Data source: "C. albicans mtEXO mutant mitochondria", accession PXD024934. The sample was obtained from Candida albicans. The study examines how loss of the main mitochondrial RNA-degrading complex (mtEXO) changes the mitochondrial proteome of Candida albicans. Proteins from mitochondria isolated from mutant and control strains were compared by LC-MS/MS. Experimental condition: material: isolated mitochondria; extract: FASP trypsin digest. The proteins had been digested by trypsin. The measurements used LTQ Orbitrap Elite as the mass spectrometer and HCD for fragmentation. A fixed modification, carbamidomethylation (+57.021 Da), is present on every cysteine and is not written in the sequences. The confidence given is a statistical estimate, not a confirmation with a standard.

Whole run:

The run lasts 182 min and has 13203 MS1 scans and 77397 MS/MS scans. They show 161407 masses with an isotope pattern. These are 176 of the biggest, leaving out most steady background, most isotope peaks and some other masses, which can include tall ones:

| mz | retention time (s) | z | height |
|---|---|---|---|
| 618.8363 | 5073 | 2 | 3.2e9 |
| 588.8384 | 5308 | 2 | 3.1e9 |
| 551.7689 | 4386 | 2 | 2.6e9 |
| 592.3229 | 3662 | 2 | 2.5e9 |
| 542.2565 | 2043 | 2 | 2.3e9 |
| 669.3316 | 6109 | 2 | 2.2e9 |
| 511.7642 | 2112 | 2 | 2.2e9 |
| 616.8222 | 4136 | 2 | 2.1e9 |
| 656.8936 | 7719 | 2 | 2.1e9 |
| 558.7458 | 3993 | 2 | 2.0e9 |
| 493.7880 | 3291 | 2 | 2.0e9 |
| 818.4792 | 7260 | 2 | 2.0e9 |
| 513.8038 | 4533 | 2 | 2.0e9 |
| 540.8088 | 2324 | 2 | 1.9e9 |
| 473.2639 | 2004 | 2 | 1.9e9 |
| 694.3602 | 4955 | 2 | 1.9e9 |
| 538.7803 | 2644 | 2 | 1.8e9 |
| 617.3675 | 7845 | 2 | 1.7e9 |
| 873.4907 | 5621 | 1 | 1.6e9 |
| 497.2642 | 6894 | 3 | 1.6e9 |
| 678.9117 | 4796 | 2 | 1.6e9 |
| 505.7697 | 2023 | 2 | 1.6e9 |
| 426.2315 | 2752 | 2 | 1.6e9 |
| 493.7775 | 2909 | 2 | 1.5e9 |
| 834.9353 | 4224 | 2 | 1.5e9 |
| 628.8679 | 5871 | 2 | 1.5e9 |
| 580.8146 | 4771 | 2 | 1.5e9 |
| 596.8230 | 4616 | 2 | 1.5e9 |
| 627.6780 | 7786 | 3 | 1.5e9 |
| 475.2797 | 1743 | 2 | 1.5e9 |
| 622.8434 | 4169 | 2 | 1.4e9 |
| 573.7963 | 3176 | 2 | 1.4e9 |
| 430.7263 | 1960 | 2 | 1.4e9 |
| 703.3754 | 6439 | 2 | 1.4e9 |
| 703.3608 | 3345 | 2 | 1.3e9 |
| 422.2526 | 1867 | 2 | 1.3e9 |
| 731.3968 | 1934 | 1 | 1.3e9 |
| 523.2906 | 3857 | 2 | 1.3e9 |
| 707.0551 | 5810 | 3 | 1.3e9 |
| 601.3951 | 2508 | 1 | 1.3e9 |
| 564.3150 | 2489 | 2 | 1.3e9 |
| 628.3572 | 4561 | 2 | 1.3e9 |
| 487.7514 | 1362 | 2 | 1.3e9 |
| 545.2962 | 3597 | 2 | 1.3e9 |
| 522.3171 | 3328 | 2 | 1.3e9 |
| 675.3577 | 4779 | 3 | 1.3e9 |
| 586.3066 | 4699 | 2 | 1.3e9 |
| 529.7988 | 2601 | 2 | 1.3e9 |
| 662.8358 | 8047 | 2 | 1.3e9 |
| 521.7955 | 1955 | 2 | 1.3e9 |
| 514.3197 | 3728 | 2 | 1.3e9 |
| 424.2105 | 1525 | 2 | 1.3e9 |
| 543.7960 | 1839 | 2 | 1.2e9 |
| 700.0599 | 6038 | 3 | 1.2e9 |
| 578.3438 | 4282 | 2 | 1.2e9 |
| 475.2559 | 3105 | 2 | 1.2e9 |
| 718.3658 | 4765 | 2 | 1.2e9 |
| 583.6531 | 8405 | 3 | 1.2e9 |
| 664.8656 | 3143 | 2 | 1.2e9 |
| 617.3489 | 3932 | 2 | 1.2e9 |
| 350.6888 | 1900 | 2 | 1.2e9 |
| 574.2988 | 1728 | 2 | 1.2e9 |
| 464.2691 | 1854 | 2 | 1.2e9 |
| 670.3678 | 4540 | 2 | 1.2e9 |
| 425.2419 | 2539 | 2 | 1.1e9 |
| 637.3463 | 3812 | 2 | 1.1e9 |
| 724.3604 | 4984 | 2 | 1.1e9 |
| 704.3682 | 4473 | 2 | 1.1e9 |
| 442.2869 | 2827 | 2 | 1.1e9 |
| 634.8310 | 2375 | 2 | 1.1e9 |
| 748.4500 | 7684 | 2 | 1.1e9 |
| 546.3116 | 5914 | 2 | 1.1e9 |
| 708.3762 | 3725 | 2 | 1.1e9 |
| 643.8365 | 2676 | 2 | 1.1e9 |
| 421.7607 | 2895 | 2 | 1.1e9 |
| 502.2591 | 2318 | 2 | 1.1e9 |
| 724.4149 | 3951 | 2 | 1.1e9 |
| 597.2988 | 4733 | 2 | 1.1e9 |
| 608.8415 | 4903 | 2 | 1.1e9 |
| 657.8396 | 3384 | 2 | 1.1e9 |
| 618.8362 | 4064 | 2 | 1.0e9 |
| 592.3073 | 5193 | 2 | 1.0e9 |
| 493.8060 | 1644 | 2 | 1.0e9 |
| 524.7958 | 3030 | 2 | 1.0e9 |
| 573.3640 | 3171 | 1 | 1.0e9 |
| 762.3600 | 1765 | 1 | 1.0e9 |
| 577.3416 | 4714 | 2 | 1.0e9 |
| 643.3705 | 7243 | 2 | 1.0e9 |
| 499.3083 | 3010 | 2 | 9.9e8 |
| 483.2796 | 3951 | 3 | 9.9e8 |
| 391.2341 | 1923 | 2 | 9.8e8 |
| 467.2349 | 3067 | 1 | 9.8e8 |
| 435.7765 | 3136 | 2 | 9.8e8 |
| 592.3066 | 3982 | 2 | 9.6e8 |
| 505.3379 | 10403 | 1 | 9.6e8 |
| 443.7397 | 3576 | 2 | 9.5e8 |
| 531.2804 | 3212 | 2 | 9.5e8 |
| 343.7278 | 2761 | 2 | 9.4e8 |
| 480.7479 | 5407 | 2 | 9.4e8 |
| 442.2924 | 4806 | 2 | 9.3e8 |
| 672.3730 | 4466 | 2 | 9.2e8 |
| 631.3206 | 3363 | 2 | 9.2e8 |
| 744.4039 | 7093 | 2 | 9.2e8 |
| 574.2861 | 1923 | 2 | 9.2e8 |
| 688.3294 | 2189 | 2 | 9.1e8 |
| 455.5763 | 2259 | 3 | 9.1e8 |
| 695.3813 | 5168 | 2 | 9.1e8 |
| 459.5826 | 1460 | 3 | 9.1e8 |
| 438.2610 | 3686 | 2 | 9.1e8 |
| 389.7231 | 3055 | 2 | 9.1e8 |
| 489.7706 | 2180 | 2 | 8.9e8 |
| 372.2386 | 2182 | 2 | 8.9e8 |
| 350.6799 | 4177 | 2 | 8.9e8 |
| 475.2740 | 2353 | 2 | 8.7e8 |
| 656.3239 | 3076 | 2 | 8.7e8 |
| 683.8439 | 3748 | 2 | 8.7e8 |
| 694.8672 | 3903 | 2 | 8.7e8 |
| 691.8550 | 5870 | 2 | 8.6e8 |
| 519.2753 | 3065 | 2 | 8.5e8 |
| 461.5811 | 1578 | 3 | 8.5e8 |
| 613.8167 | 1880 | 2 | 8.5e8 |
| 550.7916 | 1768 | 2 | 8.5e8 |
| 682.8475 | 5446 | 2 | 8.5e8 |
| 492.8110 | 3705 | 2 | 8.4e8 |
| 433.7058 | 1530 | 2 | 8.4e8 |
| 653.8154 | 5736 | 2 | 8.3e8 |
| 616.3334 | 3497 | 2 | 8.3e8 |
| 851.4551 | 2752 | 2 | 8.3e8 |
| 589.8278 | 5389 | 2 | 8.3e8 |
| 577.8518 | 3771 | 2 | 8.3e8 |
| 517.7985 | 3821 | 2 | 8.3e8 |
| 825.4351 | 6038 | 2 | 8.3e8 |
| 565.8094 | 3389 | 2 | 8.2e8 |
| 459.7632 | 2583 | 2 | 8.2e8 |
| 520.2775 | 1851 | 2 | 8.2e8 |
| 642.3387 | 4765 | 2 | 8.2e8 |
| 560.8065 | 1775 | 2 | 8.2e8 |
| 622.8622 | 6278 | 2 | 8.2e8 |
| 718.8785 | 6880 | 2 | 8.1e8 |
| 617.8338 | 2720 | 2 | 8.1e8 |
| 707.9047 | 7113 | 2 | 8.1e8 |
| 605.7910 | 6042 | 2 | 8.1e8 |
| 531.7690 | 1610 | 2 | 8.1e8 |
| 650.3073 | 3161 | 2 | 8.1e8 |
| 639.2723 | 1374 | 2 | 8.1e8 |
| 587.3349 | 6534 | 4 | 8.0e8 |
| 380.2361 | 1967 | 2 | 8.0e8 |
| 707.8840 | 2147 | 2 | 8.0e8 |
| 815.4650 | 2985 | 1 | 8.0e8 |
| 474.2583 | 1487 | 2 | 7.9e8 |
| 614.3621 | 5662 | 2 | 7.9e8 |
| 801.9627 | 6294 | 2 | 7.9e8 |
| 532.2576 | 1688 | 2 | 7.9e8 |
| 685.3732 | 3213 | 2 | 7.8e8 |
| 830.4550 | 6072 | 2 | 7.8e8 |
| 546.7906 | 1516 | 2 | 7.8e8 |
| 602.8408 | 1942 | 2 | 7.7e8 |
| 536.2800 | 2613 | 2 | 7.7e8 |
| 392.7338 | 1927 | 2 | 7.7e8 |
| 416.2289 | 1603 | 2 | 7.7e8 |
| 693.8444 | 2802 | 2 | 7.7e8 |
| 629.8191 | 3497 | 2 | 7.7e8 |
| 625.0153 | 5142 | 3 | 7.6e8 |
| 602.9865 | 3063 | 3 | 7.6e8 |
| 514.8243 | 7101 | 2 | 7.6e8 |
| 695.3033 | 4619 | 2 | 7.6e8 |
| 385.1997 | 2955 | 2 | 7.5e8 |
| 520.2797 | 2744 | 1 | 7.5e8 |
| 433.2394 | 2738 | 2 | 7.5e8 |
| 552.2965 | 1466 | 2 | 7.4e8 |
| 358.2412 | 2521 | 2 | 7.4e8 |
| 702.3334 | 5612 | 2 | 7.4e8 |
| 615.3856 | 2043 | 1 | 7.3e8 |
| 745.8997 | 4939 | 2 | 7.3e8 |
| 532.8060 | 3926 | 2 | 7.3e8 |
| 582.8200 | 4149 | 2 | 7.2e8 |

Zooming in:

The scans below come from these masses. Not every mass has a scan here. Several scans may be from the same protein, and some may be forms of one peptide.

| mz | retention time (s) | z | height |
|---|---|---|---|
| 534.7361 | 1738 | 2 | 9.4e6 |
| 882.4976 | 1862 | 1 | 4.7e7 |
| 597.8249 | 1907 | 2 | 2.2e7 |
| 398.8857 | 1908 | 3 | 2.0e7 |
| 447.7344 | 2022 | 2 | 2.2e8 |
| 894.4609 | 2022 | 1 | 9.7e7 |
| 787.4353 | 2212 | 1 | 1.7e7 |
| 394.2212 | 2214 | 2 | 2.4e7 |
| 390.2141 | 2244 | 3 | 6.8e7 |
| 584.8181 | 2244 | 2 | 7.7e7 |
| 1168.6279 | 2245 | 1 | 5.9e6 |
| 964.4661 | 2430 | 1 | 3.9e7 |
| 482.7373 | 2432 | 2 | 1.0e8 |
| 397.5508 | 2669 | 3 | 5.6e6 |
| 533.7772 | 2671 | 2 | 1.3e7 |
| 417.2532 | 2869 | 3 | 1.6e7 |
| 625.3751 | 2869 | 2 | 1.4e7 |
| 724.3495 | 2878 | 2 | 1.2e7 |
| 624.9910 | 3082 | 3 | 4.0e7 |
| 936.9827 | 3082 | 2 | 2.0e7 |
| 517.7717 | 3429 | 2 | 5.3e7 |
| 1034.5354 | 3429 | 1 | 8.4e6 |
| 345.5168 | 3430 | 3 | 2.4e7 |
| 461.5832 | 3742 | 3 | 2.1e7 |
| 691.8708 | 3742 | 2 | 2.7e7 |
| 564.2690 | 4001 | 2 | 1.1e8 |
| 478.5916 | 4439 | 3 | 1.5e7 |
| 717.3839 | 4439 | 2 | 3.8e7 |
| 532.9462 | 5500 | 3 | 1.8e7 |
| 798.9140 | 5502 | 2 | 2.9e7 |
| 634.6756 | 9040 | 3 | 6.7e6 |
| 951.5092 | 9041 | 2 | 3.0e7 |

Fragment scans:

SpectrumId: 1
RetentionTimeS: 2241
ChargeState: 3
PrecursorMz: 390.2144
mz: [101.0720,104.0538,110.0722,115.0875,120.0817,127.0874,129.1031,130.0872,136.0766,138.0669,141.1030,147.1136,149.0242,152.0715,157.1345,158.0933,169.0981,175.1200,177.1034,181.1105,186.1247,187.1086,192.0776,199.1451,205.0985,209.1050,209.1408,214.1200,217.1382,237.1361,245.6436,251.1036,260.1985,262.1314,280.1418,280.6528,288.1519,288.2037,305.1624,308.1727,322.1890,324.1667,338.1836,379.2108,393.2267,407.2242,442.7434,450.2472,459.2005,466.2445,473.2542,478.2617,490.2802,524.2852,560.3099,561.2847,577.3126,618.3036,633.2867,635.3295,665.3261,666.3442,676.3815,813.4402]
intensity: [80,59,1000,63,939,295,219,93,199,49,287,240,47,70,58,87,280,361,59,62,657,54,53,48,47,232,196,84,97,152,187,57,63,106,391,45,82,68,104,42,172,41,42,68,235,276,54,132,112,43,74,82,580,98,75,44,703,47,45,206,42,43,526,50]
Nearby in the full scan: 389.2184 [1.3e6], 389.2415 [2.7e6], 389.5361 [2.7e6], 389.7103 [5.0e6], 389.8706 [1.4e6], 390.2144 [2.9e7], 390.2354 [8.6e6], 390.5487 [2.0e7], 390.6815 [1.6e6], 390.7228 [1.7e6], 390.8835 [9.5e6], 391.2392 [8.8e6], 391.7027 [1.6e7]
Rank 1: NVAAHVSPAFR
Confidence: near certain
Next best: none
Protein: Small ribosomal subunit protein uS17 (orf19.4149.1, A0A1D8PN83)
Assignments: imm H (110.0722); imm F (120.0817); int PA-CO (141.1030); y1-NH3 (158.0933); int PA (169.0981); y1 (175.1200); int AH-CO (181.1105); a2 (186.1247); int VS (187.1086); int AH (209.1050); int HV-CO (209.1408); b2 (214.1200); int HV (237.1361); y4 2+ (245.6436); int AAH (280.1418); b6-NH3 2+ (288.1519); y2-NH3 (305.1624); int AHV (308.1727); y2 (322.1890); int HVS (324.1667); b4-H2O (338.1836); int VAAH (379.2108); y3 (393.2267); y7 2+ (407.2242); y8 2+ (442.7434); y4-NH3 (473.2542); y9 2+ (478.2617); y4 (490.2802); y5 (577.3126); y6 (676.3815); y7 (813.4402)

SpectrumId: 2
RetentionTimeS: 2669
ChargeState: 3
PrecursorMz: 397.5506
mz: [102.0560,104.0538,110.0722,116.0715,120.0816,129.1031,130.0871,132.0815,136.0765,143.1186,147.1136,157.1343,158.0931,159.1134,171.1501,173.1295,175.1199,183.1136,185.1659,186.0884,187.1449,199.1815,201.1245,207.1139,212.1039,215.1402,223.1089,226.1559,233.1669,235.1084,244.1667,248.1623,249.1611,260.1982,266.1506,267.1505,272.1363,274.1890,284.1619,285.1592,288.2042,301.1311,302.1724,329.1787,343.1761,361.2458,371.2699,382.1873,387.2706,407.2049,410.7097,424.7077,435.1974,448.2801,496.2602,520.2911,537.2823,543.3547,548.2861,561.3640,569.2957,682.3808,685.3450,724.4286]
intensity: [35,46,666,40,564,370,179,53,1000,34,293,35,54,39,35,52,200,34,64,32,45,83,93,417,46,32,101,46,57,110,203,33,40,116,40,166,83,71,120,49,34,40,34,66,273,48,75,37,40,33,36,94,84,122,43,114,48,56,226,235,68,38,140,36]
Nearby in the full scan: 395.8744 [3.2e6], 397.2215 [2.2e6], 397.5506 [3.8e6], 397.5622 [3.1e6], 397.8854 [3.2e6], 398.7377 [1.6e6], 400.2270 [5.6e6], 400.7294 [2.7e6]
Rank 1: RDYLHYVPK
Confidence: near certain
Next best: none
Protein: Small ribosomal subunit protein uS17 (orf19.4149.1, A0A1D8PN83)
Assignments: imm H (110.0722); y1-H2O (129.1031); y1-NH3 (130.0871); imm Y (136.0765); y1 (147.1136); y2-H2O (226.1559); y2 (244.1667); b2 (272.1363); int HY (301.1311); b5 2+ (343.1761); a3 (407.2049); b6 2+ (424.7077); b3 (435.1974); a4 (520.2911); b4 (548.2861); b5 (685.3450)

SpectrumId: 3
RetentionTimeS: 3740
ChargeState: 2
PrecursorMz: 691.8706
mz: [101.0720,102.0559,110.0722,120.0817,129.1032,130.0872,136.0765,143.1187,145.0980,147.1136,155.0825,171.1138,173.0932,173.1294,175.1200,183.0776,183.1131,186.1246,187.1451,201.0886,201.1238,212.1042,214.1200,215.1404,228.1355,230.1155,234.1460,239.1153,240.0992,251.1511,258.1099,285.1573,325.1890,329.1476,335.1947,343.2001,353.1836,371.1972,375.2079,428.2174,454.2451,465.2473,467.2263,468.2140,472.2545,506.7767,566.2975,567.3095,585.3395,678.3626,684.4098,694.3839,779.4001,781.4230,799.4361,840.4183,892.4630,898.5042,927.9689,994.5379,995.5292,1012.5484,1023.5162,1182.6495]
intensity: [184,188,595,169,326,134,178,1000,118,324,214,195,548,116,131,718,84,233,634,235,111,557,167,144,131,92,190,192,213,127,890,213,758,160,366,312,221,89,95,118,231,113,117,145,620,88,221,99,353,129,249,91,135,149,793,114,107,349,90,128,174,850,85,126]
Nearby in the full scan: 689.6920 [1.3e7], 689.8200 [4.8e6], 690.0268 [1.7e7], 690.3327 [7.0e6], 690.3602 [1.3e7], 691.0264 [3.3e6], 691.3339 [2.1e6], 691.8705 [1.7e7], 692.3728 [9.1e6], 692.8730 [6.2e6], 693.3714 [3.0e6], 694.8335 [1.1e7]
Rank 1: EAGINVDVLHTSK
Confidence: near certain
Next best: none
Protein: Phosphoglycerate mutase (GPM1, P82612)
Assignments: a1 (102.0559); imm H (110.0722); y1-H2O (129.1032); y1-NH3 (130.0872); int GI-CO (143.1187); y1 (147.1136); int GI (171.1138); a2 (173.0932); b2-H2O (183.0776); int NV-CO (186.1246); b2 (201.0886); int NV (214.1200); int IN (228.1355); a3 (230.1155); y2 (234.1460); int HT (239.1153); b3-H2O (240.0992); int LH (251.1511); b3 (258.1099); int GIN (285.1573); int NVD (329.1476); y3 (335.1947); a4 (343.2001); b4-H2O (353.1836); b4 (371.1972); int NVDV (428.2174); y4-H2O (454.2451); int DVLH (465.2473); b5-H2O (467.2263); b5-NH3 (468.2140); y4 (472.2545); y9 2+ (506.7767); b6-H2O (566.2975); y5 (585.3395); y6 (684.4098); y7-H2O (781.4230); y7 (799.4361); y8 (898.5042); y9-H2O (994.5379); y9-NH3 (995.5292); y9 (1012.5484); y11 (1182.6495)

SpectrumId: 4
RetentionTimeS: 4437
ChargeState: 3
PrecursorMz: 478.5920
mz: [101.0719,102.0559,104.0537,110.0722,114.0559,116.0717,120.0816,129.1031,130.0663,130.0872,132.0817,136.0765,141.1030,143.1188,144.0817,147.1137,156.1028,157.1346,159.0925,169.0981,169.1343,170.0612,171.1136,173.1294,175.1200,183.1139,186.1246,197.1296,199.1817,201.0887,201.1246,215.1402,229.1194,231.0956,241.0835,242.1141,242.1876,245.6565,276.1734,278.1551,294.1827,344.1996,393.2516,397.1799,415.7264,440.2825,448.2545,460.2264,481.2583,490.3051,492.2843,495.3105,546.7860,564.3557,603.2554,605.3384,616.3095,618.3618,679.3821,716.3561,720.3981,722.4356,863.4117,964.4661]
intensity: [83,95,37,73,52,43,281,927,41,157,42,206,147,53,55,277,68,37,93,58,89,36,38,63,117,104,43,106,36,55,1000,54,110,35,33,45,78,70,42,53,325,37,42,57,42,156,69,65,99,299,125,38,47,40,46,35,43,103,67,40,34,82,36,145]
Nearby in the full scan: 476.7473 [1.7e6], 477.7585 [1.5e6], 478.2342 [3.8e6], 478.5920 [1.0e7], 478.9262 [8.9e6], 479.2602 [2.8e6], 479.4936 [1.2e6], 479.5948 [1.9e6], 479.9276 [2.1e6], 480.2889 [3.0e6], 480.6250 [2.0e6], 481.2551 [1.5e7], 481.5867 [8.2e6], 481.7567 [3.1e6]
Rank 1: DLIKTEEDPVFK
Confidence: near certain
Next best: none
Protein: Uncharacterized protein (CAALFM_C202310WA, A0A1D8PGJ9)
Assignments: imm E (102.0559); imm F (120.0816); y1-H2O (129.1031); y1-NH3 (130.0872); y1 (147.1137); y3 2+ (197.1296); a2 (201.1246); b2 (229.1194); int IK (242.1876); y4 2+ (245.6565); y2-H2O (276.1734); y2 (294.1827); int PVF (344.1996); y3 (393.2516); y4 (490.3051); y9 2+ (546.7860); y5 (605.3384); y7 (863.4117); y8 (964.4661)

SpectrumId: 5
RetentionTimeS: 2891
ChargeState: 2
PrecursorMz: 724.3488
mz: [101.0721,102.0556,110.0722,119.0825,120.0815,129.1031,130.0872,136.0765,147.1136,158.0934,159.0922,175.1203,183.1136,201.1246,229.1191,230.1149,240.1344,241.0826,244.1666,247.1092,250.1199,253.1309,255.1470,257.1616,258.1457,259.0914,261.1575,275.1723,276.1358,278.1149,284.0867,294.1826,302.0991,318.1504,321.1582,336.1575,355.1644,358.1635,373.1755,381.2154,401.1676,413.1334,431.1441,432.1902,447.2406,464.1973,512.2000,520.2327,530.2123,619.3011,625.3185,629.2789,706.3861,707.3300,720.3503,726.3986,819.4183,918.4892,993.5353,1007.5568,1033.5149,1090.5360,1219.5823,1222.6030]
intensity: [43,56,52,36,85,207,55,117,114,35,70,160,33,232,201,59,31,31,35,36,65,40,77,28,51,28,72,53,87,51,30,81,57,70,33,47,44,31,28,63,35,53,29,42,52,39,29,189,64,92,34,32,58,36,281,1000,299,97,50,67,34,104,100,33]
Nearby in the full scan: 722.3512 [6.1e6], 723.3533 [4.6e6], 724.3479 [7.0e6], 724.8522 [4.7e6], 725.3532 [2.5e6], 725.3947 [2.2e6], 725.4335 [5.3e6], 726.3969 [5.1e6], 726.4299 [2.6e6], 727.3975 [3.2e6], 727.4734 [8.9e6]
Rank 1: VEEGDVVTVGQCR
Confidence: near certain
Next best: none
Protein: Small ribosomal subunit protein uS17 (orf19.4149.1, A0A1D8PN83)
Assignments: imm Q (101.0721); imm E (102.0556); y1-NH3 (158.0934); y1 (175.1203); a2 (201.1246); b2 (229.1191); int TVG-H2O (240.1344); int TVG (258.1457); int EGD-H2O (284.0867); int EGD (302.0991); b3 (358.1635); int EGDV (401.1676); int EEGD (431.1441); b5-H2O (512.2000); y4 (520.2327); b5 (530.2123); y5 (619.3011); b6 (629.2789); y6 (720.3503); y7 (819.4183); y8 (918.4892); y9 (1033.5149); y10 (1090.5360); y11 (1219.5823)

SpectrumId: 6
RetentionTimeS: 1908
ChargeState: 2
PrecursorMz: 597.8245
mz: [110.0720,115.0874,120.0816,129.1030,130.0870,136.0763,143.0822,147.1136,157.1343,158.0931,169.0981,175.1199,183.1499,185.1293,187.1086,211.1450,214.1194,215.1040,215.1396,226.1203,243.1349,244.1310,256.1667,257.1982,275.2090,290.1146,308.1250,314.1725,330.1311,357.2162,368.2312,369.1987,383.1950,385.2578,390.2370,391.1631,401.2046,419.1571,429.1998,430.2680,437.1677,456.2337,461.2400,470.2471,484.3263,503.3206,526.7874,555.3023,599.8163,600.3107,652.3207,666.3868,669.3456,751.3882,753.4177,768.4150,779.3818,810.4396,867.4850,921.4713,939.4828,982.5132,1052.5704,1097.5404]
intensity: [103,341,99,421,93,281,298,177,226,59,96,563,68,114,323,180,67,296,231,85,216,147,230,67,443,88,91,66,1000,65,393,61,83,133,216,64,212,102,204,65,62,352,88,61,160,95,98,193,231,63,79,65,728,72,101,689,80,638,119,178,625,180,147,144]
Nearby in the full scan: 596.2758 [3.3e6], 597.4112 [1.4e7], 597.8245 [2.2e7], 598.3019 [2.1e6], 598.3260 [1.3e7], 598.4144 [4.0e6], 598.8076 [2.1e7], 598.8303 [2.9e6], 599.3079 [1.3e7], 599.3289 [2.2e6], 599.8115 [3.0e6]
Rank 1: AAIEGSYIDKK
Confidence: near certain
Next best: none
Protein: Small ribosomal subunit protein uS17 (orf19.4149.1, A0A1D8PN83)
Assignments: a2 (115.0874); y1-H2O (129.1030); y1-NH3 (130.0870); imm Y (136.0763); b2 (143.0822); y1 (147.1136); b3 (256.1667); y2-H2O (257.1982); y2 (275.2090); int GSY-H2O (290.1146); int GSY (308.1250); int AIE (314.1725); int IDK (357.2162); y3 (390.2370); int EGSY (437.1677); y8-H2O 2+ (461.2400); y8 2+ (470.2471); y4 (503.3206); y9 2+ (526.7874); y5 (666.3868); y6 (753.4177); y7 (810.4396); y8-H2O (921.4713); y8 (939.4828); y9 (1052.5704)
Probable second peptide in the scan: VDDVVNVSGHR (2+), giving y1 (175.1199); b2 (215.1040); b3 (330.1311); y3 (369.1987); b4 (429.1998); y4 (456.2337); y5 (555.3023); y6 (669.3456); y7 (768.4150); y8 (867.4850); y9 (982.5132); y10 (1097.5404)

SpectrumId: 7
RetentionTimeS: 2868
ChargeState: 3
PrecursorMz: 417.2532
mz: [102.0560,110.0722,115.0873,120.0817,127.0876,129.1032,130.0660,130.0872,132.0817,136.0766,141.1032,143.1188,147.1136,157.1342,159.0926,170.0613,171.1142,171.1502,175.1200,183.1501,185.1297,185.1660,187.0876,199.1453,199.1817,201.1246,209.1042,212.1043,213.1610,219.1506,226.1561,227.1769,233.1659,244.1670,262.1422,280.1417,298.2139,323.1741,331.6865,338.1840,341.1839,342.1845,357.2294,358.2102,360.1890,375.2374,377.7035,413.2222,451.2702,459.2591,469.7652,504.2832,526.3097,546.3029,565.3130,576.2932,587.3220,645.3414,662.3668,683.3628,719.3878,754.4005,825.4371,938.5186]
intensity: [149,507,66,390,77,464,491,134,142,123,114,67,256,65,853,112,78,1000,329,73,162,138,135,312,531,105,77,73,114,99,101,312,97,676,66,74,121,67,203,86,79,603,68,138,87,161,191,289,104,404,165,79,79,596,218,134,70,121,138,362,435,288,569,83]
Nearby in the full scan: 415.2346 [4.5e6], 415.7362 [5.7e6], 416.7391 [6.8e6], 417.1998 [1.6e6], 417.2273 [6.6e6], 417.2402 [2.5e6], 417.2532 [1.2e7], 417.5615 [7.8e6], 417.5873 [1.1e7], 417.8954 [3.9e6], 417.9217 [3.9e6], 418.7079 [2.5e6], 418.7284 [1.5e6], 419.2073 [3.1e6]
Rank 1: VVLIAAHGNSLR
Confidence: near certain
Next best: none
Protein: Phosphoglycerate mutase (GPM1, P82612)
Assignments: imm H (110.0722); a2 (171.1502); y1 (175.1200); b2 (199.1453); int AAH (280.1417); int LIA (298.2139); y6 2+ (342.1845); y3-H2O (357.2294); y3-NH3 (358.2102); y3 (375.2374); y7 2+ (377.7035); y8 2+ (413.2222); y9 2+ (469.7652); y10 2+ (526.3097); y5 (546.3029); y6 (683.3628); y7 (754.4005); y8 (825.4371); y9 (938.5186)
Probable second peptide in the scan: IGPNLYR (2+), giving b2 (171.1142); y2 (338.1840); y3 (451.2702); y4 (565.3130); y5 (662.3668); y6 (719.3878)

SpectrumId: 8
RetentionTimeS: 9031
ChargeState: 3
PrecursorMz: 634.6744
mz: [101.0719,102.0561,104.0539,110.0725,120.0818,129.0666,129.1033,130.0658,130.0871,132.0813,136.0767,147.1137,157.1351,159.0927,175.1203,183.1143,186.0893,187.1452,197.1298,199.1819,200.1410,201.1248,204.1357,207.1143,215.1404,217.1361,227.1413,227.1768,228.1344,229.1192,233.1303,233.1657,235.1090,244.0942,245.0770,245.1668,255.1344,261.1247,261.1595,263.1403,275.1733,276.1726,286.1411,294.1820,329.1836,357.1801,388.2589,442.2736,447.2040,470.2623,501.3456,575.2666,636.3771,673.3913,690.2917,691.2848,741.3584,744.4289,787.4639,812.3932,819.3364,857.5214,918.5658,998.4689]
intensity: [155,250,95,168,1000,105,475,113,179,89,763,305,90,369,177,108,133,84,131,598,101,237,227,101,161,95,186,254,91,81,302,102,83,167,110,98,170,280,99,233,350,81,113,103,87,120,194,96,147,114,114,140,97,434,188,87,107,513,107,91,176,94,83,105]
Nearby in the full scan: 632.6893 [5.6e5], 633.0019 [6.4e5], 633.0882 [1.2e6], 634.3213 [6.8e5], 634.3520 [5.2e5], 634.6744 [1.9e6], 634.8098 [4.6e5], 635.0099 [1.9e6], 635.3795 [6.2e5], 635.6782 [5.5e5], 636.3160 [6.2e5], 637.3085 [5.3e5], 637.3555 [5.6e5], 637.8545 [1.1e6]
Rank 1: LLPYWQDEIAGDLLAGK
Confidence: near certain
Next best: none
Protein: Phosphoglycerate mutase (GPM1, P82612)
Assignments: imm Q (101.0719); imm E (102.0561); y1-H2O (129.1033); y1-NH3 (130.0871); imm Y (136.0767); y1 (147.1137); imm W (159.0927); a2 (199.1819); y2 (204.1357); b2 (227.1768); int AGD (244.0942); y3 (275.1733); int GDL (286.1411); int IAGD (357.1801); y4 (388.2589); int PYW (447.2040); y5 (501.3456); int PYWQ (575.2666); y7 (673.3913); int PYWQD (690.2917); y8 (744.4289); int PYWQDE (819.3364); y9 (857.5214)

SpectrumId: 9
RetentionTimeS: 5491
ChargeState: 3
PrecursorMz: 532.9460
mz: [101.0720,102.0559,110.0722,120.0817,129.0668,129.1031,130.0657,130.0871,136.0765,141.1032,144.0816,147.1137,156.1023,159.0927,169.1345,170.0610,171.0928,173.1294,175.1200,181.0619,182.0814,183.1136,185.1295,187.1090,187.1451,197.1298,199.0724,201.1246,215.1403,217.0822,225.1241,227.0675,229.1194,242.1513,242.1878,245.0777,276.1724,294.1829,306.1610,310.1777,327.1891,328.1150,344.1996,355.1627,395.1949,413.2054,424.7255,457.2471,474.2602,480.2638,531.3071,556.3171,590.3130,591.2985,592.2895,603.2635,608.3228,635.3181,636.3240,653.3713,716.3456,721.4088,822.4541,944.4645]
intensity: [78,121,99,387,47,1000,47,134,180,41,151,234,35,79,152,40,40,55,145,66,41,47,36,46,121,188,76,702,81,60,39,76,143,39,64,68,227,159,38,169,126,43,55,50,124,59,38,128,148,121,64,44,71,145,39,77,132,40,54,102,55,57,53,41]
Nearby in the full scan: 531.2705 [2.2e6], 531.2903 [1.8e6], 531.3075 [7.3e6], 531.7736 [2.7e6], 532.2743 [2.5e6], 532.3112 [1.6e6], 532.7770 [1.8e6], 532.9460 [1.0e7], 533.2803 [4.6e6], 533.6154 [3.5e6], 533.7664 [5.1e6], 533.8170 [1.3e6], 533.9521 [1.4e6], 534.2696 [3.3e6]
Compared with scan 4, the neutral mass is about 163.06 Da heavier. Shared peaks include scan 4's b2. Moved by the same mass, divided by the ion's charge: that scan's y1 to 310.1777 (y2 here), y2 to 457.2471 (y3 here), y3 to 556.3171 (y4 here), y4 to 653.3713 (y5 here), y4 2+ to 327.1891 (y5 2+ here).
Rank 1: DLIKTEEDPVFKY
Confidence: near certain
Next best: none
Protein: Uncharacterized protein (CAALFM_C202310WA, A0A1D8PGJ9)
Assignments: imm E (102.0559); imm F (120.0817); imm Y (136.0765); y1 (182.0814); a2 (201.1246); b2 (229.1194); y2 (310.1777); y5 2+ (327.1891); int PVF (344.1996); y3 (457.2471); y4 (556.3171); y5 (653.3713); b8 (944.4645)
Probable second peptide in the scan: EDTIQWFK (2+), giving y1 (147.1137); b2 (245.0777); y2 (294.1829); y3 (480.2638); y4 (608.3228); y5 (721.4088); y6 (822.4541)

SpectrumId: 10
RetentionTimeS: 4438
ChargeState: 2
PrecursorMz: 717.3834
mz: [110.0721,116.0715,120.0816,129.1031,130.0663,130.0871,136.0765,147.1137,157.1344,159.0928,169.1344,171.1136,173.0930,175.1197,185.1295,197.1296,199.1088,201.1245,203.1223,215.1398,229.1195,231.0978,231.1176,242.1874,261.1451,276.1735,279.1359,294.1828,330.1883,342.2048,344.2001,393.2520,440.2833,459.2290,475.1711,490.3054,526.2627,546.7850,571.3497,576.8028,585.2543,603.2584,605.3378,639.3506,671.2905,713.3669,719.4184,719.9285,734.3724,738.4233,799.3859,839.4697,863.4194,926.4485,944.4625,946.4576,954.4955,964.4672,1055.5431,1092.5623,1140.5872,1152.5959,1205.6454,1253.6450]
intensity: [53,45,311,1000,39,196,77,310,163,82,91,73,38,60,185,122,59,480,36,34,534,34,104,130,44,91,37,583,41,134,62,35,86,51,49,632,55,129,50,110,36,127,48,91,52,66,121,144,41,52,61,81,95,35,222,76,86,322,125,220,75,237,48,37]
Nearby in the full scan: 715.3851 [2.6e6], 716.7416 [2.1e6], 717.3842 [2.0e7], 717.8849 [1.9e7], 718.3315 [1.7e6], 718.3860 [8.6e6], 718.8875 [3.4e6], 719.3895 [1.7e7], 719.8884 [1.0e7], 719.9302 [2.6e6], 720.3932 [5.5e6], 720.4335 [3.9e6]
The same neutral mass as scan 4, in a different charge state and at about the same time. Shared peaks include that scan's y1, y2, y3, y4, y5, y7, y8 and y9 2+.
Rank 1: DLIKTEEDPVFK
Confidence: near certain
Next best: none
Protein: Uncharacterized protein (CAALFM_C202310WA, A0A1D8PGJ9)
Assignments: imm F (120.0816); y1-H2O (129.1031); y1-NH3 (130.0871); y1 (147.1137); int PV-CO (169.1344); int PV (197.1296); a2 (201.1245); b2 (229.1195); int TE (231.0978); int IK (242.1874); y2-H2O (276.1735); y2 (294.1828); b3 (342.2048); int PVF (344.2001); y3 (393.2520); int DPVF (459.2290); int TEED (475.1711); y4 (490.3054); y9 2+ (546.7850); b5 (571.3497); y5 (605.3378); y6 (734.3724); y7 (863.4194); b8-H2O (926.4485); b8 (944.4625); y8-H2O (946.4576); y8 (964.4672); y9 (1092.5623); b10 (1140.5872); y10 (1205.6454)

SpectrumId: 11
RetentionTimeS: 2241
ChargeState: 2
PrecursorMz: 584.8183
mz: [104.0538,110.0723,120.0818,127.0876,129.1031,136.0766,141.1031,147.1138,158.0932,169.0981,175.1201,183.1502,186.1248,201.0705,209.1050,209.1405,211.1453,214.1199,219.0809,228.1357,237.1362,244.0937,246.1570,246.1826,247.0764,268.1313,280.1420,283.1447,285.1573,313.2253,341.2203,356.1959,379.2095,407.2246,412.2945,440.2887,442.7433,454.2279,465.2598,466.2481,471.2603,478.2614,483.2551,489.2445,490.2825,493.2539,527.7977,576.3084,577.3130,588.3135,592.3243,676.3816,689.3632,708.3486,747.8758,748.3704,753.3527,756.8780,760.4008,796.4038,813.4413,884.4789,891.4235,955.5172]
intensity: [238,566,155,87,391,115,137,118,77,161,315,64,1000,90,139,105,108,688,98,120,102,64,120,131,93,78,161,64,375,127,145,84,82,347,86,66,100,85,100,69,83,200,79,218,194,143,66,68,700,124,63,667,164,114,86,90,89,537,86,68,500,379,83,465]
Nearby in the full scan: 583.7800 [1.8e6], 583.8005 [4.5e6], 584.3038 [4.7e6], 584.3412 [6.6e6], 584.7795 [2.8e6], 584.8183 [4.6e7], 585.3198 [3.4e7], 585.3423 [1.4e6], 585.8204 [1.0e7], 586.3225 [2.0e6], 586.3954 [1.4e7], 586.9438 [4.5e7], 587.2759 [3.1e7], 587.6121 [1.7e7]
The same neutral mass as scan 1, at another charge and at about the same time. Recurring here: scan 1's y1, y4, y5, y6, y7, y7 2+, y8 2+ and y9 2+.
Rank 1: NVAAHVSPAFR
Confidence: near certain
Next best: none
Protein: Small ribosomal subunit protein uS17 (orf19.4149.1, A0A1D8PN83)
Assignments: imm H (110.0723); imm F (120.0818); int PA-CO (141.1031); y1-NH3 (158.0932); int PA (169.0981); y1 (175.1201); a2 (186.1248); int AH (209.1050); int HV-CO (209.1405); b2 (214.1199); int HV (237.1362); b3-NH3 (268.1313); int AAH (280.1420); b3 (285.1573); b4 (356.1959); int VAAH (379.2095); y7 2+ (407.2246); y8 2+ (442.7433); a5 (465.2598); y9 2+ (478.2614); b10-NH3 2+ (489.2445); y4 (490.2825); b5 (493.2539); y10 2+ (527.7977); precursor-NH3 2+ (576.3084); y5 (577.3130); b6 (592.3243); y6 (676.3816); y7 (813.4413); y8 (884.4789); y9 (955.5172)

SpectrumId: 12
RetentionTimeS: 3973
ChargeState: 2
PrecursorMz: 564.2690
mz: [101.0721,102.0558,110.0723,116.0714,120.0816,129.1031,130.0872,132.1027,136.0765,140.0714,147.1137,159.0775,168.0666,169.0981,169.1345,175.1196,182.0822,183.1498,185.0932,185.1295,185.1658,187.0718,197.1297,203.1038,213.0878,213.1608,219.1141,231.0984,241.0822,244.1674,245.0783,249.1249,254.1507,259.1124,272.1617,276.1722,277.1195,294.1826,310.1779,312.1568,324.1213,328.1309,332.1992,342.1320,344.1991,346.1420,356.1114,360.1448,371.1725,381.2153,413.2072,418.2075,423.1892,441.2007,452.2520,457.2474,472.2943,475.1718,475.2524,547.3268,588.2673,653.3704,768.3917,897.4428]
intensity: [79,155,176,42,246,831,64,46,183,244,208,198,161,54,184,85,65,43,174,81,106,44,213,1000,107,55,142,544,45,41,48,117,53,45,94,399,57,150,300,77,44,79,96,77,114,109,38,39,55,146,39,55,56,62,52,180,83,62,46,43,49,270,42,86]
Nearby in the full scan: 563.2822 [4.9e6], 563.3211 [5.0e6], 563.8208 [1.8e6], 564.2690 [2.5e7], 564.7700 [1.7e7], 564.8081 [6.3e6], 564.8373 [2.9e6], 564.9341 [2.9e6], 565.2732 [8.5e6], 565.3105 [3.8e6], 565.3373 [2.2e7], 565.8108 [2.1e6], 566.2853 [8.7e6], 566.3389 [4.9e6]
Against scan 9, the neutral mass is about 469.29 Da lighter. Shared peaks include that scan's y1, y2, y3 and y5. Moved by the same mass: scan 9's b8 to 475.1718 (b4 here).
Rank 1: TEEDPVFKY
Confidence: near certain
Next best: none
Protein: Uncharacterized protein (CAALFM_C202310WA, A0A1D8PGJ9)
Assignments: imm E (102.0558); imm F (120.0816); imm Y (136.0765); y1 (182.0822); a2 (203.1038); b2-H2O (213.0878); b2 (231.0984); y2 (310.1779); int DPV (312.1568); b3-H2O (342.1320); int PVF (344.1991); b3 (360.1448); int EDPV (441.2007); y3 (457.2474); int PVFK (472.2943); b4 (475.1718); y5 (653.3704); y6 (768.3917); y7 (897.4428)

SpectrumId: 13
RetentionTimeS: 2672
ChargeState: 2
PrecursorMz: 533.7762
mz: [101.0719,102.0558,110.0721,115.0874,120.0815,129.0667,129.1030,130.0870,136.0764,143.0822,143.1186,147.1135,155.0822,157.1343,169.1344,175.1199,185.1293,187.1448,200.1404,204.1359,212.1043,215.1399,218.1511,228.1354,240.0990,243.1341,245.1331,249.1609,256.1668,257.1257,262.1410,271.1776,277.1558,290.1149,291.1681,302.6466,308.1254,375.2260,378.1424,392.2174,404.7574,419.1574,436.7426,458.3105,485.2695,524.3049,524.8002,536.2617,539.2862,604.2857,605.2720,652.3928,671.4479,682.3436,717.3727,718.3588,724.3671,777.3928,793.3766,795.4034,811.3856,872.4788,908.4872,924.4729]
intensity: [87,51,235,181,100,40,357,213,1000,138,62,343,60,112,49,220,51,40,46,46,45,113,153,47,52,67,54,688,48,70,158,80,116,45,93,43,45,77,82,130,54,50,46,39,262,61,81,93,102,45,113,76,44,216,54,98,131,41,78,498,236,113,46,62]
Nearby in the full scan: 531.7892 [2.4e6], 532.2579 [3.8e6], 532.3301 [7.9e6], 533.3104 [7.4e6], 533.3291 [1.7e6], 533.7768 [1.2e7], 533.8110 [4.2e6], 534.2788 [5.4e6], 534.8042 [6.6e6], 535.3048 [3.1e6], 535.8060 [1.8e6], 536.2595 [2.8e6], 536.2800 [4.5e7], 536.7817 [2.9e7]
Against scan 6, the neutral mass is about 128.10 Da lighter. Shared peaks include scan 6's b2, b3 and y1. Moved by the same mass: scan 6's y3 to 262.1410 (y2 here), y4 to 375.2260 (y3 here), y7 to 682.3436 (y6 here), y8 to 811.3856 (y7 here), y9 to 924.4729 (y8 here).
Rank 1: AAIEGSYIDK
Confidence: near certain
Next best: none
Protein: Small ribosomal subunit protein uS17 (orf19.4149.1, A0A1D8PN83)
Assignments: imm E (102.0558); a2 (115.0874); y1-H2O (129.1030); y1-NH3 (130.0870); imm Y (136.0764); b2 (143.0822); y1 (147.1135); b3 (256.1668); y2 (262.1410); int GSY-H2O (290.1149); int GSY (308.1254); y3 (375.2260); y6 (682.3436); y7-H2O (793.3766); y7 (811.3856); y8 (924.4729)

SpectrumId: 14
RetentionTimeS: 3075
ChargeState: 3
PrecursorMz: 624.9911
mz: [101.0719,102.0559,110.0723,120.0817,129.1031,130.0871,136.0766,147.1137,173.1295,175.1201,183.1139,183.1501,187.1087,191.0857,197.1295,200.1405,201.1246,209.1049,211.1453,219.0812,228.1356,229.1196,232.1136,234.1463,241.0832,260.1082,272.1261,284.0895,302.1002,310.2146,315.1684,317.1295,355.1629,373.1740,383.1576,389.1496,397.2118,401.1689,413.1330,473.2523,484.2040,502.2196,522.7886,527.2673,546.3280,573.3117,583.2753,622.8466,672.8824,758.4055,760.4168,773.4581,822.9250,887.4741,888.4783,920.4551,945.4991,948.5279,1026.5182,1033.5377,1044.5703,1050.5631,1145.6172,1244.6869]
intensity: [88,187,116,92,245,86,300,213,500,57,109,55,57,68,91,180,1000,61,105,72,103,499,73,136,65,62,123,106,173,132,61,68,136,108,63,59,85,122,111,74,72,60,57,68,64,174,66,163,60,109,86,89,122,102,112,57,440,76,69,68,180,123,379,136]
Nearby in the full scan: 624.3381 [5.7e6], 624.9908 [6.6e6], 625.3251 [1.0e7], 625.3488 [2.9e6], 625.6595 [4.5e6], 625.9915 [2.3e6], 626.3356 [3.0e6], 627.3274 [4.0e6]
Compared with scan 5, the neutral mass is about 425.27 Da heavier. Recurring here: scan 5's b2. Moved by the same mass: that scan's y4 to 945.4991 (y8 here), y5 to 1044.5703 (y9 here), y6 to 1145.6172 (y10 here), y7 to 1244.6869 (y11 here).
Rank 1: VEEGDVVTVGQCRPISK
Confidence: near certain
Next best: none
Protein: Small ribosomal subunit protein uS17 (orf19.4149.1, A0A1D8PN83)
Assignments: imm Q (101.0719); imm E (102.0559); y1-H2O (129.1031); y1-NH3 (130.0871); y1 (147.1137); int PI-CO (183.1501); a2 (201.1246); int PI (211.1453); b2 (229.1196); y2 (234.1463); int GDV (272.1261); int EGD-H2O (284.0895); int EGD (302.1002); int EGDV (401.1689); y8 2+ (473.2523); int GQCR (502.2196); y9 2+ (522.7886); y10 2+ (573.3117); y11 2+ (622.8466); y14 2+ (758.4055); y6 (760.4168); y15 2+ (822.9250); y7 (888.4783); y8 (945.4991); y9 (1044.5703); y10 (1145.6172); y11 (1244.6869)

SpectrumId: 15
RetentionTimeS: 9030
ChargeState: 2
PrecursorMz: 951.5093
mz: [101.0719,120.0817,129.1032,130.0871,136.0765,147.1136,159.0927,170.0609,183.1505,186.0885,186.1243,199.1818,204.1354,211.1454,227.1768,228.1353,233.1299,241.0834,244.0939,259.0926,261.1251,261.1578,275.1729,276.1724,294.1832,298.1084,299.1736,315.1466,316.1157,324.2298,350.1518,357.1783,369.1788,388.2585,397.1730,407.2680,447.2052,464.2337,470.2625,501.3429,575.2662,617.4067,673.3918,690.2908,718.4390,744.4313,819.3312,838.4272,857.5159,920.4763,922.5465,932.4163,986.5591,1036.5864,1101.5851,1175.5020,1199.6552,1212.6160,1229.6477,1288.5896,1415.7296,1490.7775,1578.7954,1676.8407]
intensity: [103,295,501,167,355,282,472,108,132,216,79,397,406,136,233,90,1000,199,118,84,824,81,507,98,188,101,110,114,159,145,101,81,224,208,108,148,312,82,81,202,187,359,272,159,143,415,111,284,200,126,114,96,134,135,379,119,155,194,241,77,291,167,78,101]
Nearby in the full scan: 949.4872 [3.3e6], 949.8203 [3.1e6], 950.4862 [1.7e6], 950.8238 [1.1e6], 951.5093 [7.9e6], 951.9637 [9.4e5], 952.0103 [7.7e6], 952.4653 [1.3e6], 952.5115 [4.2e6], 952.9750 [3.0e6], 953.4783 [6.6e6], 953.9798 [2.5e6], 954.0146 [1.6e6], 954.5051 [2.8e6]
The same neutral mass as scan 8, in a different charge state and at about the same time. Shared peaks include scan 8's y1, y2, y3, y4, y5, y7, y8 and y9.
Rank 1: LLPYWQDEIAGDLLAGK
Confidence: near certain
Next best: none
Protein: Phosphoglycerate mutase (GPM1, P82612)
Assignments: imm Q (101.0719); y1-H2O (129.1032); y1-NH3 (130.0871); imm Y (136.0765); y1 (147.1136); imm W (159.0927); int LP-CO (183.1505); y2-H2O (186.1243); a2 (199.1818); y2 (204.1354); int LP (211.1454); b2 (227.1768); int PY-CO (233.1299); int QD (244.0939); int PY (261.1251); y3 (275.1729); int WQ (315.1466); b3 (324.2298); int YW (350.1518); int IAGD (357.1783); y4 (388.2585); int PYW (447.2052); y5 (501.3429); int PYWQ (575.2662); y7 (673.3918); int PYWQD (690.2908); y8 (744.4313); int PYWQDE (819.3312); y15 2+ (838.4272); y9 (857.5159); y10 (986.5591); y11 (1101.5851); y12 (1229.6477); y13 (1415.7296); y14 (1578.7954)

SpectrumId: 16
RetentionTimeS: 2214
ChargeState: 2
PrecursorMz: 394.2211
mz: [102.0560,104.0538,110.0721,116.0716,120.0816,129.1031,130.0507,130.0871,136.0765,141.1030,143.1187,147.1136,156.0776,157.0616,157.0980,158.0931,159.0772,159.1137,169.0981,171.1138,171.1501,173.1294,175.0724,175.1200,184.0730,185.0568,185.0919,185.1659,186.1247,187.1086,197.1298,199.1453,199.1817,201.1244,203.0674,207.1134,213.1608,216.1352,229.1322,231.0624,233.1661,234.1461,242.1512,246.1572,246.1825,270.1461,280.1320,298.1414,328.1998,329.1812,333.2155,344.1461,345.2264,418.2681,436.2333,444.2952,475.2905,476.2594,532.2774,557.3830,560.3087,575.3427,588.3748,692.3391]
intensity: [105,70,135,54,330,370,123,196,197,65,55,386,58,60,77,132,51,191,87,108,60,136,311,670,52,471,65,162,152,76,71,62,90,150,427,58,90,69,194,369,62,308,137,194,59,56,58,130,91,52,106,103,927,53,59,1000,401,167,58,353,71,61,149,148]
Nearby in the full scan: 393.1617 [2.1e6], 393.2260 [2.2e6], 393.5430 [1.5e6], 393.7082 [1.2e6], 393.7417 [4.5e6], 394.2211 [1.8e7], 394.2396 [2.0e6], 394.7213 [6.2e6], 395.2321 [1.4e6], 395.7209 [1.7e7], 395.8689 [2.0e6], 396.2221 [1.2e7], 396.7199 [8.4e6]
Rank 1: DDLVVAR
Confidence: near certain
Next best: none
Protein: Uncharacterized protein (CAALFM_C202310WA, A0A1D8PGJ9)
Assignments: y1-NH3 (158.0931); y1 (175.1200); a2 (203.0674); y2-NH3 (229.1322); b2 (231.0624); y2 (246.1572); y3-NH3 (328.1998); b3 (344.1461); y3 (345.2264); y4 (444.2952); y5 (557.3830)

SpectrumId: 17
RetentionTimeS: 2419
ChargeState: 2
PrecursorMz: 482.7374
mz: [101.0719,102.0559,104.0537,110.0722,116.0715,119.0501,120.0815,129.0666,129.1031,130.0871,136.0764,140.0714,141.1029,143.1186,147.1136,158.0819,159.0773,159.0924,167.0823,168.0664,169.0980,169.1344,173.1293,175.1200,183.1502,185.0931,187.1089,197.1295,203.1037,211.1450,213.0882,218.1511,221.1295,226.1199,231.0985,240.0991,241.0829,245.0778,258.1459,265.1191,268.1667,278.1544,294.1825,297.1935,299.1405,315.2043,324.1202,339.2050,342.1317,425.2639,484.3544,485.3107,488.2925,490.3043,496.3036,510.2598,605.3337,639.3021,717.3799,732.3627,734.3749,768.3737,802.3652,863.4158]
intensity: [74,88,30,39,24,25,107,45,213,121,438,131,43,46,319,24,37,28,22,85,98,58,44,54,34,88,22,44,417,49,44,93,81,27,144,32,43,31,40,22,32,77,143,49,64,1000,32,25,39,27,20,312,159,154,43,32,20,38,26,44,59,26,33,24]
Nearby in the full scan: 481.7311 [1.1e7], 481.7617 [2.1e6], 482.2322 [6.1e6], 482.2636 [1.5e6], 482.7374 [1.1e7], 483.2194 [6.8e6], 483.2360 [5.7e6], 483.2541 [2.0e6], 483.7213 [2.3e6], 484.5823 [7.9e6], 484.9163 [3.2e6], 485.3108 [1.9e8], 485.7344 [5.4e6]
Compared with scan 12, the neutral mass is about 163.06 Da lighter. The peaks in common include that scan's b2. Shifted by that mass: that scan's y2 to 147.1136 (y1 here), y3 to 294.1825 (y2 here), y5 to 490.3043 (y4 here), y6 to 605.3337 (y5 here), y7 to 734.3749 (y6 here).
Rank 1: TEEDPVFK
Confidence: near certain
Next best: none
Protein: Uncharacterized protein (CAALFM_C202310WA, A0A1D8PGJ9)
Assignments: imm E (102.0559); imm F (120.0815); y1-H2O (129.1031); y1-NH3 (130.0871); y1 (147.1136); a2 (203.1037); b2-H2O (213.0882); b2 (231.0985); y2 (294.1825); b3-H2O (342.1317); y4 (490.3043); y5 (605.3337); y6 (734.3749); y7 (863.4158)

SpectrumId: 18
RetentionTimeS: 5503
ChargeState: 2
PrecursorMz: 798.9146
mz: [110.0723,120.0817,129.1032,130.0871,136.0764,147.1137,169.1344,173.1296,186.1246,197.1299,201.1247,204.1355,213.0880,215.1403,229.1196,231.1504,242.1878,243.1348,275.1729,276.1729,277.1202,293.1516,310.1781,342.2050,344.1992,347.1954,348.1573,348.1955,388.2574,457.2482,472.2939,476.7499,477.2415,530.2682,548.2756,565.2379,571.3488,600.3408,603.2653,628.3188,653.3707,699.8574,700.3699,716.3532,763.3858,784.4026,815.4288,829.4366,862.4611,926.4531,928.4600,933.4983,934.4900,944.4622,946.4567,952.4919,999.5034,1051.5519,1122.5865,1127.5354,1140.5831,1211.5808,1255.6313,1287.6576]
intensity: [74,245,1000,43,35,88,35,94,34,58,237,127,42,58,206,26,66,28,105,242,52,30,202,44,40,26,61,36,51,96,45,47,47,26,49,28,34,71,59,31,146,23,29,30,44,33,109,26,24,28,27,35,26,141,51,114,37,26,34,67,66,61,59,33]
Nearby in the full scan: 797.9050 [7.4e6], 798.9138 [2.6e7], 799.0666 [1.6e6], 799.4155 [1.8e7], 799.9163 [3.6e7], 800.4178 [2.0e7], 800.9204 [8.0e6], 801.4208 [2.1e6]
Same neutral mass as scan 9, at another charge and at about the same time. The peaks in common include scan 9's b2, b8, y2, y3 and y5.
Rank 1: DLIKTEEDPVFKY
Confidence: near certain
Next best: none
Protein: Uncharacterized protein (CAALFM_C202310WA, A0A1D8PGJ9)
Assignments: imm F (120.0817); imm Y (136.0764); a2 (201.1247); b2 (229.1196); y2-NH3 (293.1516); y2 (310.1781); b3 (342.2050); int PVF (344.1992); y3 (457.2482); int PVFK (472.2939); b5 (571.3488); y10 2+ (628.3188); y5 (653.3707); b7 (829.4366); b8-H2O (926.4531); b8 (944.4622); b10-H2O (1122.5865); y9 (1127.5354); b10 (1140.5831); y10 (1255.6313); b11 (1287.6576)

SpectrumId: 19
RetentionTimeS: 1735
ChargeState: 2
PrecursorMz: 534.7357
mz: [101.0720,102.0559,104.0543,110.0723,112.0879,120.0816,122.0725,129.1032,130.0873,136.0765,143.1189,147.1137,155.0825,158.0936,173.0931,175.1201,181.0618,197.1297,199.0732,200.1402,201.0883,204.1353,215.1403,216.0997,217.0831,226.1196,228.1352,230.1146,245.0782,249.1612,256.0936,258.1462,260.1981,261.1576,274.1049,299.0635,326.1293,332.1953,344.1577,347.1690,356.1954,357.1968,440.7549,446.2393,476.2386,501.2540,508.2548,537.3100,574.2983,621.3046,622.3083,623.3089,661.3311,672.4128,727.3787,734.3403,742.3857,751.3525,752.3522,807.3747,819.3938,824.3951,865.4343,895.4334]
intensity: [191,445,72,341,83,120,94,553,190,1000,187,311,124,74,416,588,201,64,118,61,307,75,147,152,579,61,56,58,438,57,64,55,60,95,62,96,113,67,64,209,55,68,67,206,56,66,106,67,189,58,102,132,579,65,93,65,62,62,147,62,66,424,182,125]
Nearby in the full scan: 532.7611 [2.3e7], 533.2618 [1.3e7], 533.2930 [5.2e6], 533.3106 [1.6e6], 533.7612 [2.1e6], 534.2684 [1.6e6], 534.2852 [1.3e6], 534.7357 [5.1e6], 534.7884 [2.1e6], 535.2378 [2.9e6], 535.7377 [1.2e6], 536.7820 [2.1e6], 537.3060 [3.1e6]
Rank 1: DEYSQVGDR
Confidence: near certain
Next best: none
Protein: Phosphoglycerate mutase (GPM1, P82612)
Assignments: imm Q (101.0720); imm E (102.0559); imm R-NH3 (112.0879); imm Y (136.0765); y1-NH3 (158.0936); y1 (175.1201); a2 (217.0831); b2 (245.0782); y3 (347.1690); y4 (446.2393); y5 (574.2983); y6 (661.3311); y7-NH3 (807.3747); y7 (824.3951)

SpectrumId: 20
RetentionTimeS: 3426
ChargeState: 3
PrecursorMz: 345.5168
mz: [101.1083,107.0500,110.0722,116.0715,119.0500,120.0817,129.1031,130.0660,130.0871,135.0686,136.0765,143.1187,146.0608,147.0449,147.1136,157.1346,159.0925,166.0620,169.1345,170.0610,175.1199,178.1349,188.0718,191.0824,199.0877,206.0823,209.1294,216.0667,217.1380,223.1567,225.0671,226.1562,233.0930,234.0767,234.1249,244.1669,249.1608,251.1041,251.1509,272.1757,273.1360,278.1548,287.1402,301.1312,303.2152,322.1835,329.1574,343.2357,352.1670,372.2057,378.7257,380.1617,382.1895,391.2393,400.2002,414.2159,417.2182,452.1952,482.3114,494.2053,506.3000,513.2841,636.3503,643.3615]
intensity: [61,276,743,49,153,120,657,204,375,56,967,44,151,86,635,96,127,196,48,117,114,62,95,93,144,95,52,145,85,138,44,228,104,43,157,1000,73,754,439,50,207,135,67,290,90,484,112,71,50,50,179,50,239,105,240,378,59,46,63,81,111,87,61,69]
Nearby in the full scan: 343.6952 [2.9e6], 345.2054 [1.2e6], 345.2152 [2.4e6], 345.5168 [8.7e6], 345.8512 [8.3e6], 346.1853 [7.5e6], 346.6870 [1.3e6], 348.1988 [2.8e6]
Rank 1: DYLHYVPK
Confidence: near certain
Next best: none
Protein: Small ribosomal subunit protein uS17 (orf19.4149.1, A0A1D8PN83)
Assignments: imm K (101.1083); imm H (110.0722); y1-H2O (129.1031); y1-NH3 (130.0871); imm Y (136.0765); y1 (147.1136); int LH-CO (223.1567); y2-H2O (226.1562); y2 (244.1669); a2 (251.1041); int LH (251.1509); int HY-CO (273.1360); int HY (301.1312); y5 2+ (322.1835); y3 (343.2357); y6 2+ (378.7257); int HYV (400.2002); int YLH (414.2159); y4 (506.3000); int LHYV (513.2841); y5 (643.3615)

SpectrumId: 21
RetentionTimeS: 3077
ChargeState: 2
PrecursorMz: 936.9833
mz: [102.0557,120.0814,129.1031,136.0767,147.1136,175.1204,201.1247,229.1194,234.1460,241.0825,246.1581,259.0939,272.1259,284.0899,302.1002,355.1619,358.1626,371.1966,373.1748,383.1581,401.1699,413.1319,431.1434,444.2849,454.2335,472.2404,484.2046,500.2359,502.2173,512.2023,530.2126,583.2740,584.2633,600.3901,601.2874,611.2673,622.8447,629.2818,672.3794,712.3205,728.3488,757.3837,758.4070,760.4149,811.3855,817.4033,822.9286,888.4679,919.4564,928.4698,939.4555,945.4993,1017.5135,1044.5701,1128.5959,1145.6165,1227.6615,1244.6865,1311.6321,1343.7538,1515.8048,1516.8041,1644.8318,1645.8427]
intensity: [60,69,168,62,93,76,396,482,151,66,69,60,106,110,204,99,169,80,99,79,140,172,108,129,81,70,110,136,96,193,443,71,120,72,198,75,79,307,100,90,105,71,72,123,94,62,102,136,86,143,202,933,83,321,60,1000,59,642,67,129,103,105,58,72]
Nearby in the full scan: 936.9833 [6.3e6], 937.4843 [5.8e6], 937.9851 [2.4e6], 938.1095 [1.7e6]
The same neutral mass as scan 14, in a different charge state and at about the same time. Shared peaks include scan 14's y6, y8, y9, y10, y11, y11 2+, y14 2+ and y15 2+.
Rank 1: VEEGDVVTVGQCRPISK
Confidence: near certain
Next best: none
Protein: Small ribosomal subunit protein uS17 (orf19.4149.1, A0A1D8PN83)
Assignments: imm E (102.0557); y1-H2O (129.1031); y1 (147.1136); a2 (201.1247); b2 (229.1194); y2 (234.1460); int EE-H2O (241.0825); int EE (259.0939); int GDV (272.1259); int EGD-H2O (284.0899); int EGD (302.1002); b3 (358.1626); int GDVV (371.1966); int EGDV (401.1699); int EEGD (431.1434); y4 (444.2849); a5 (502.2173); b5-H2O (512.2023); b5 (530.2126); y5 (600.3901); a6 (601.2874); b6-H2O (611.2673); y11 2+ (622.8447); b6 (629.2818); y12 2+ (672.3794); b7 (728.3488); y14 2+ (758.4070); y6 (760.4149); b8-H2O (811.3855); y15 2+ (822.9286); b9 (928.4698); y8 (945.4993); y9 (1044.5701); y10-NH3 (1128.5959); y10 (1145.6165); y11-NH3 (1227.6615); y11 (1244.6865); y12 (1343.7538); y14 (1515.8048); y14 isotope (1516.8041)

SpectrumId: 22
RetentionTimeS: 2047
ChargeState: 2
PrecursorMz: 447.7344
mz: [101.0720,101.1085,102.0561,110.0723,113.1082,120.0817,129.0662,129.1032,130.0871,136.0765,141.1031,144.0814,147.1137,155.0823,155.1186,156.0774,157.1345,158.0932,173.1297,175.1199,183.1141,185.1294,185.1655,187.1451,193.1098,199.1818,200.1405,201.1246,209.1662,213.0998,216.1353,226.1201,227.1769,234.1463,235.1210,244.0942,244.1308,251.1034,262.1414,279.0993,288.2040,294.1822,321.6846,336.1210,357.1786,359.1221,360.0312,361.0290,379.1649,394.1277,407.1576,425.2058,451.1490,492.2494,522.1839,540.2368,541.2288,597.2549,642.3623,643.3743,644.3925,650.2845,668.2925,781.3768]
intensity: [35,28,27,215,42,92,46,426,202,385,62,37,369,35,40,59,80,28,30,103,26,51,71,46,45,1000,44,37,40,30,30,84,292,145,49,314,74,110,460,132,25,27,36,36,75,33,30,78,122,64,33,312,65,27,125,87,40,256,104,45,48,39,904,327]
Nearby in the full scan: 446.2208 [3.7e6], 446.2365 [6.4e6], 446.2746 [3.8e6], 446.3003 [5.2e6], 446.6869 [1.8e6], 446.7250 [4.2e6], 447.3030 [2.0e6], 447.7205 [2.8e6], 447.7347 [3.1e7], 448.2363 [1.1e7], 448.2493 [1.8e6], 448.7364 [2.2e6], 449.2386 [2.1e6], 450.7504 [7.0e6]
Rank 1: ILAGDYDK
Confidence: near certain
Next best: none
Protein: Uncharacterized protein (CAALFM_C202310WA, A0A1D8PGJ9)
Assignments: int AG-CO (101.0720); imm K (101.1085); int AG (129.0662); y1-H2O (129.1032); y1-NH3 (130.0871); imm Y (136.0765); y1 (147.1137); int LA-CO (157.1345); int LA (185.1294); a2 (199.1818); b2-H2O (209.1662); b2 (227.1769); int AGD (244.0942); y2-H2O (244.1308); int DY-CO (251.1034); y2 (262.1414); int DY (279.0993); int GDY (336.1210); int LAGD (357.1786); int DYD (394.1277); int AGDY (407.1576); y3 (425.2058); int GDYD (451.1490); y4 (540.2368); y5 (597.2549); y6-H2O (650.2845); y6 (668.2925); y7 (781.3768)

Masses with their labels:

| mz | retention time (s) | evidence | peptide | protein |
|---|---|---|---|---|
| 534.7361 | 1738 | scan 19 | DEYSQVGDR | GPM1 |
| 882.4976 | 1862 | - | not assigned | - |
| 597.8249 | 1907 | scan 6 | AAIEGSYIDKK | orf19.4149.1 |
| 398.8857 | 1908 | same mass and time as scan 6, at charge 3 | AAIEGSYIDKK | orf19.4149.1 |
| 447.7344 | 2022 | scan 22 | ILAGDYDK | Uncharacterized protein (A0A1D8PGJ9) |
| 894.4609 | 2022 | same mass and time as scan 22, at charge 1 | ILAGDYDK | Uncharacterized protein (A0A1D8PGJ9) |
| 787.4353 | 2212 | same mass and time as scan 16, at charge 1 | DDLVVAR | Uncharacterized protein (A0A1D8PGJ9) |
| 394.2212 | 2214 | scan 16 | DDLVVAR | Uncharacterized protein (A0A1D8PGJ9) |
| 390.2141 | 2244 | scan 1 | NVAAHVSPAFR | orf19.4149.1 |
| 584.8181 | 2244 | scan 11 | NVAAHVSPAFR | orf19.4149.1 |
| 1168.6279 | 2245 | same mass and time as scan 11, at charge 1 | NVAAHVSPAFR | orf19.4149.1 |
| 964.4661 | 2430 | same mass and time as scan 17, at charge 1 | TEEDPVFK | Uncharacterized protein (A0A1D8PGJ9) |
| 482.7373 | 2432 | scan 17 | TEEDPVFK | Uncharacterized protein (A0A1D8PGJ9) |
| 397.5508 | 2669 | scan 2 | RDYLHYVPK | orf19.4149.1 |
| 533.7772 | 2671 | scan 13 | AAIEGSYIDK | orf19.4149.1 |
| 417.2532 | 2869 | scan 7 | VVLIAAHGNSLR | GPM1 |
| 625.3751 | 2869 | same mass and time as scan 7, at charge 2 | VVLIAAHGNSLR | GPM1 |
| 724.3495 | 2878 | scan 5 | VEEGDVVTVGQCR | orf19.4149.1 |
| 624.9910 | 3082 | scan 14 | VEEGDVVTVGQCRPISK | orf19.4149.1 |
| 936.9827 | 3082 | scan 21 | VEEGDVVTVGQCRPISK | orf19.4149.1 |
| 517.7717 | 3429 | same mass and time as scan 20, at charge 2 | DYLHYVPK | orf19.4149.1 |
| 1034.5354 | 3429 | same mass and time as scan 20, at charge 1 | DYLHYVPK | orf19.4149.1 |
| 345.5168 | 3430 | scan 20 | DYLHYVPK | orf19.4149.1 |
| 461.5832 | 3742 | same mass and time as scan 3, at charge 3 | EAGINVDVLHTSK | GPM1 |
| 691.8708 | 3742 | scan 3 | EAGINVDVLHTSK | GPM1 |
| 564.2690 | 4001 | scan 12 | TEEDPVFKY | Uncharacterized protein (A0A1D8PGJ9) |
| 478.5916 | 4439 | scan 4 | DLIKTEEDPVFK | Uncharacterized protein (A0A1D8PGJ9) |
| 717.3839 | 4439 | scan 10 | DLIKTEEDPVFK | Uncharacterized protein (A0A1D8PGJ9) |
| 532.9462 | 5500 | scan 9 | DLIKTEEDPVFKY | Uncharacterized protein (A0A1D8PGJ9) |
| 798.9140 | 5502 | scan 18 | DLIKTEEDPVFKY | Uncharacterized protein (A0A1D8PGJ9) |
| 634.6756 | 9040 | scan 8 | LLPYWQDEIAGDLLAGK | GPM1 |
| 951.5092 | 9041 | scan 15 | LLPYWQDEIAGDLLAGK | GPM1 |

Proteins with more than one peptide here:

- Scans 1, 2, 5, 6, 11, 13, 14, 20 and 21: 7 peptides of Small ribosomal subunit protein uS17 (orf19.4149.1, A0A1D8PN83). These scans cover residues 47-57, 88-96 and 106-133 of its 155 residues.
- Scans 3, 7, 8, 15 and 19: 4 peptides of Phosphoglycerate mutase (GPM1, P82612). These scans cover residues 45-57, 128-136 and 159-187 of its 248 residues.
- Scans 4, 9, 10, 12, 16, 17, 18 and 22: 6 peptides of Uncharacterized protein (CAALFM_C202310WA, A0A1D8PGJ9). These scans cover residues 211-225 and 236-248 of its 248 residues.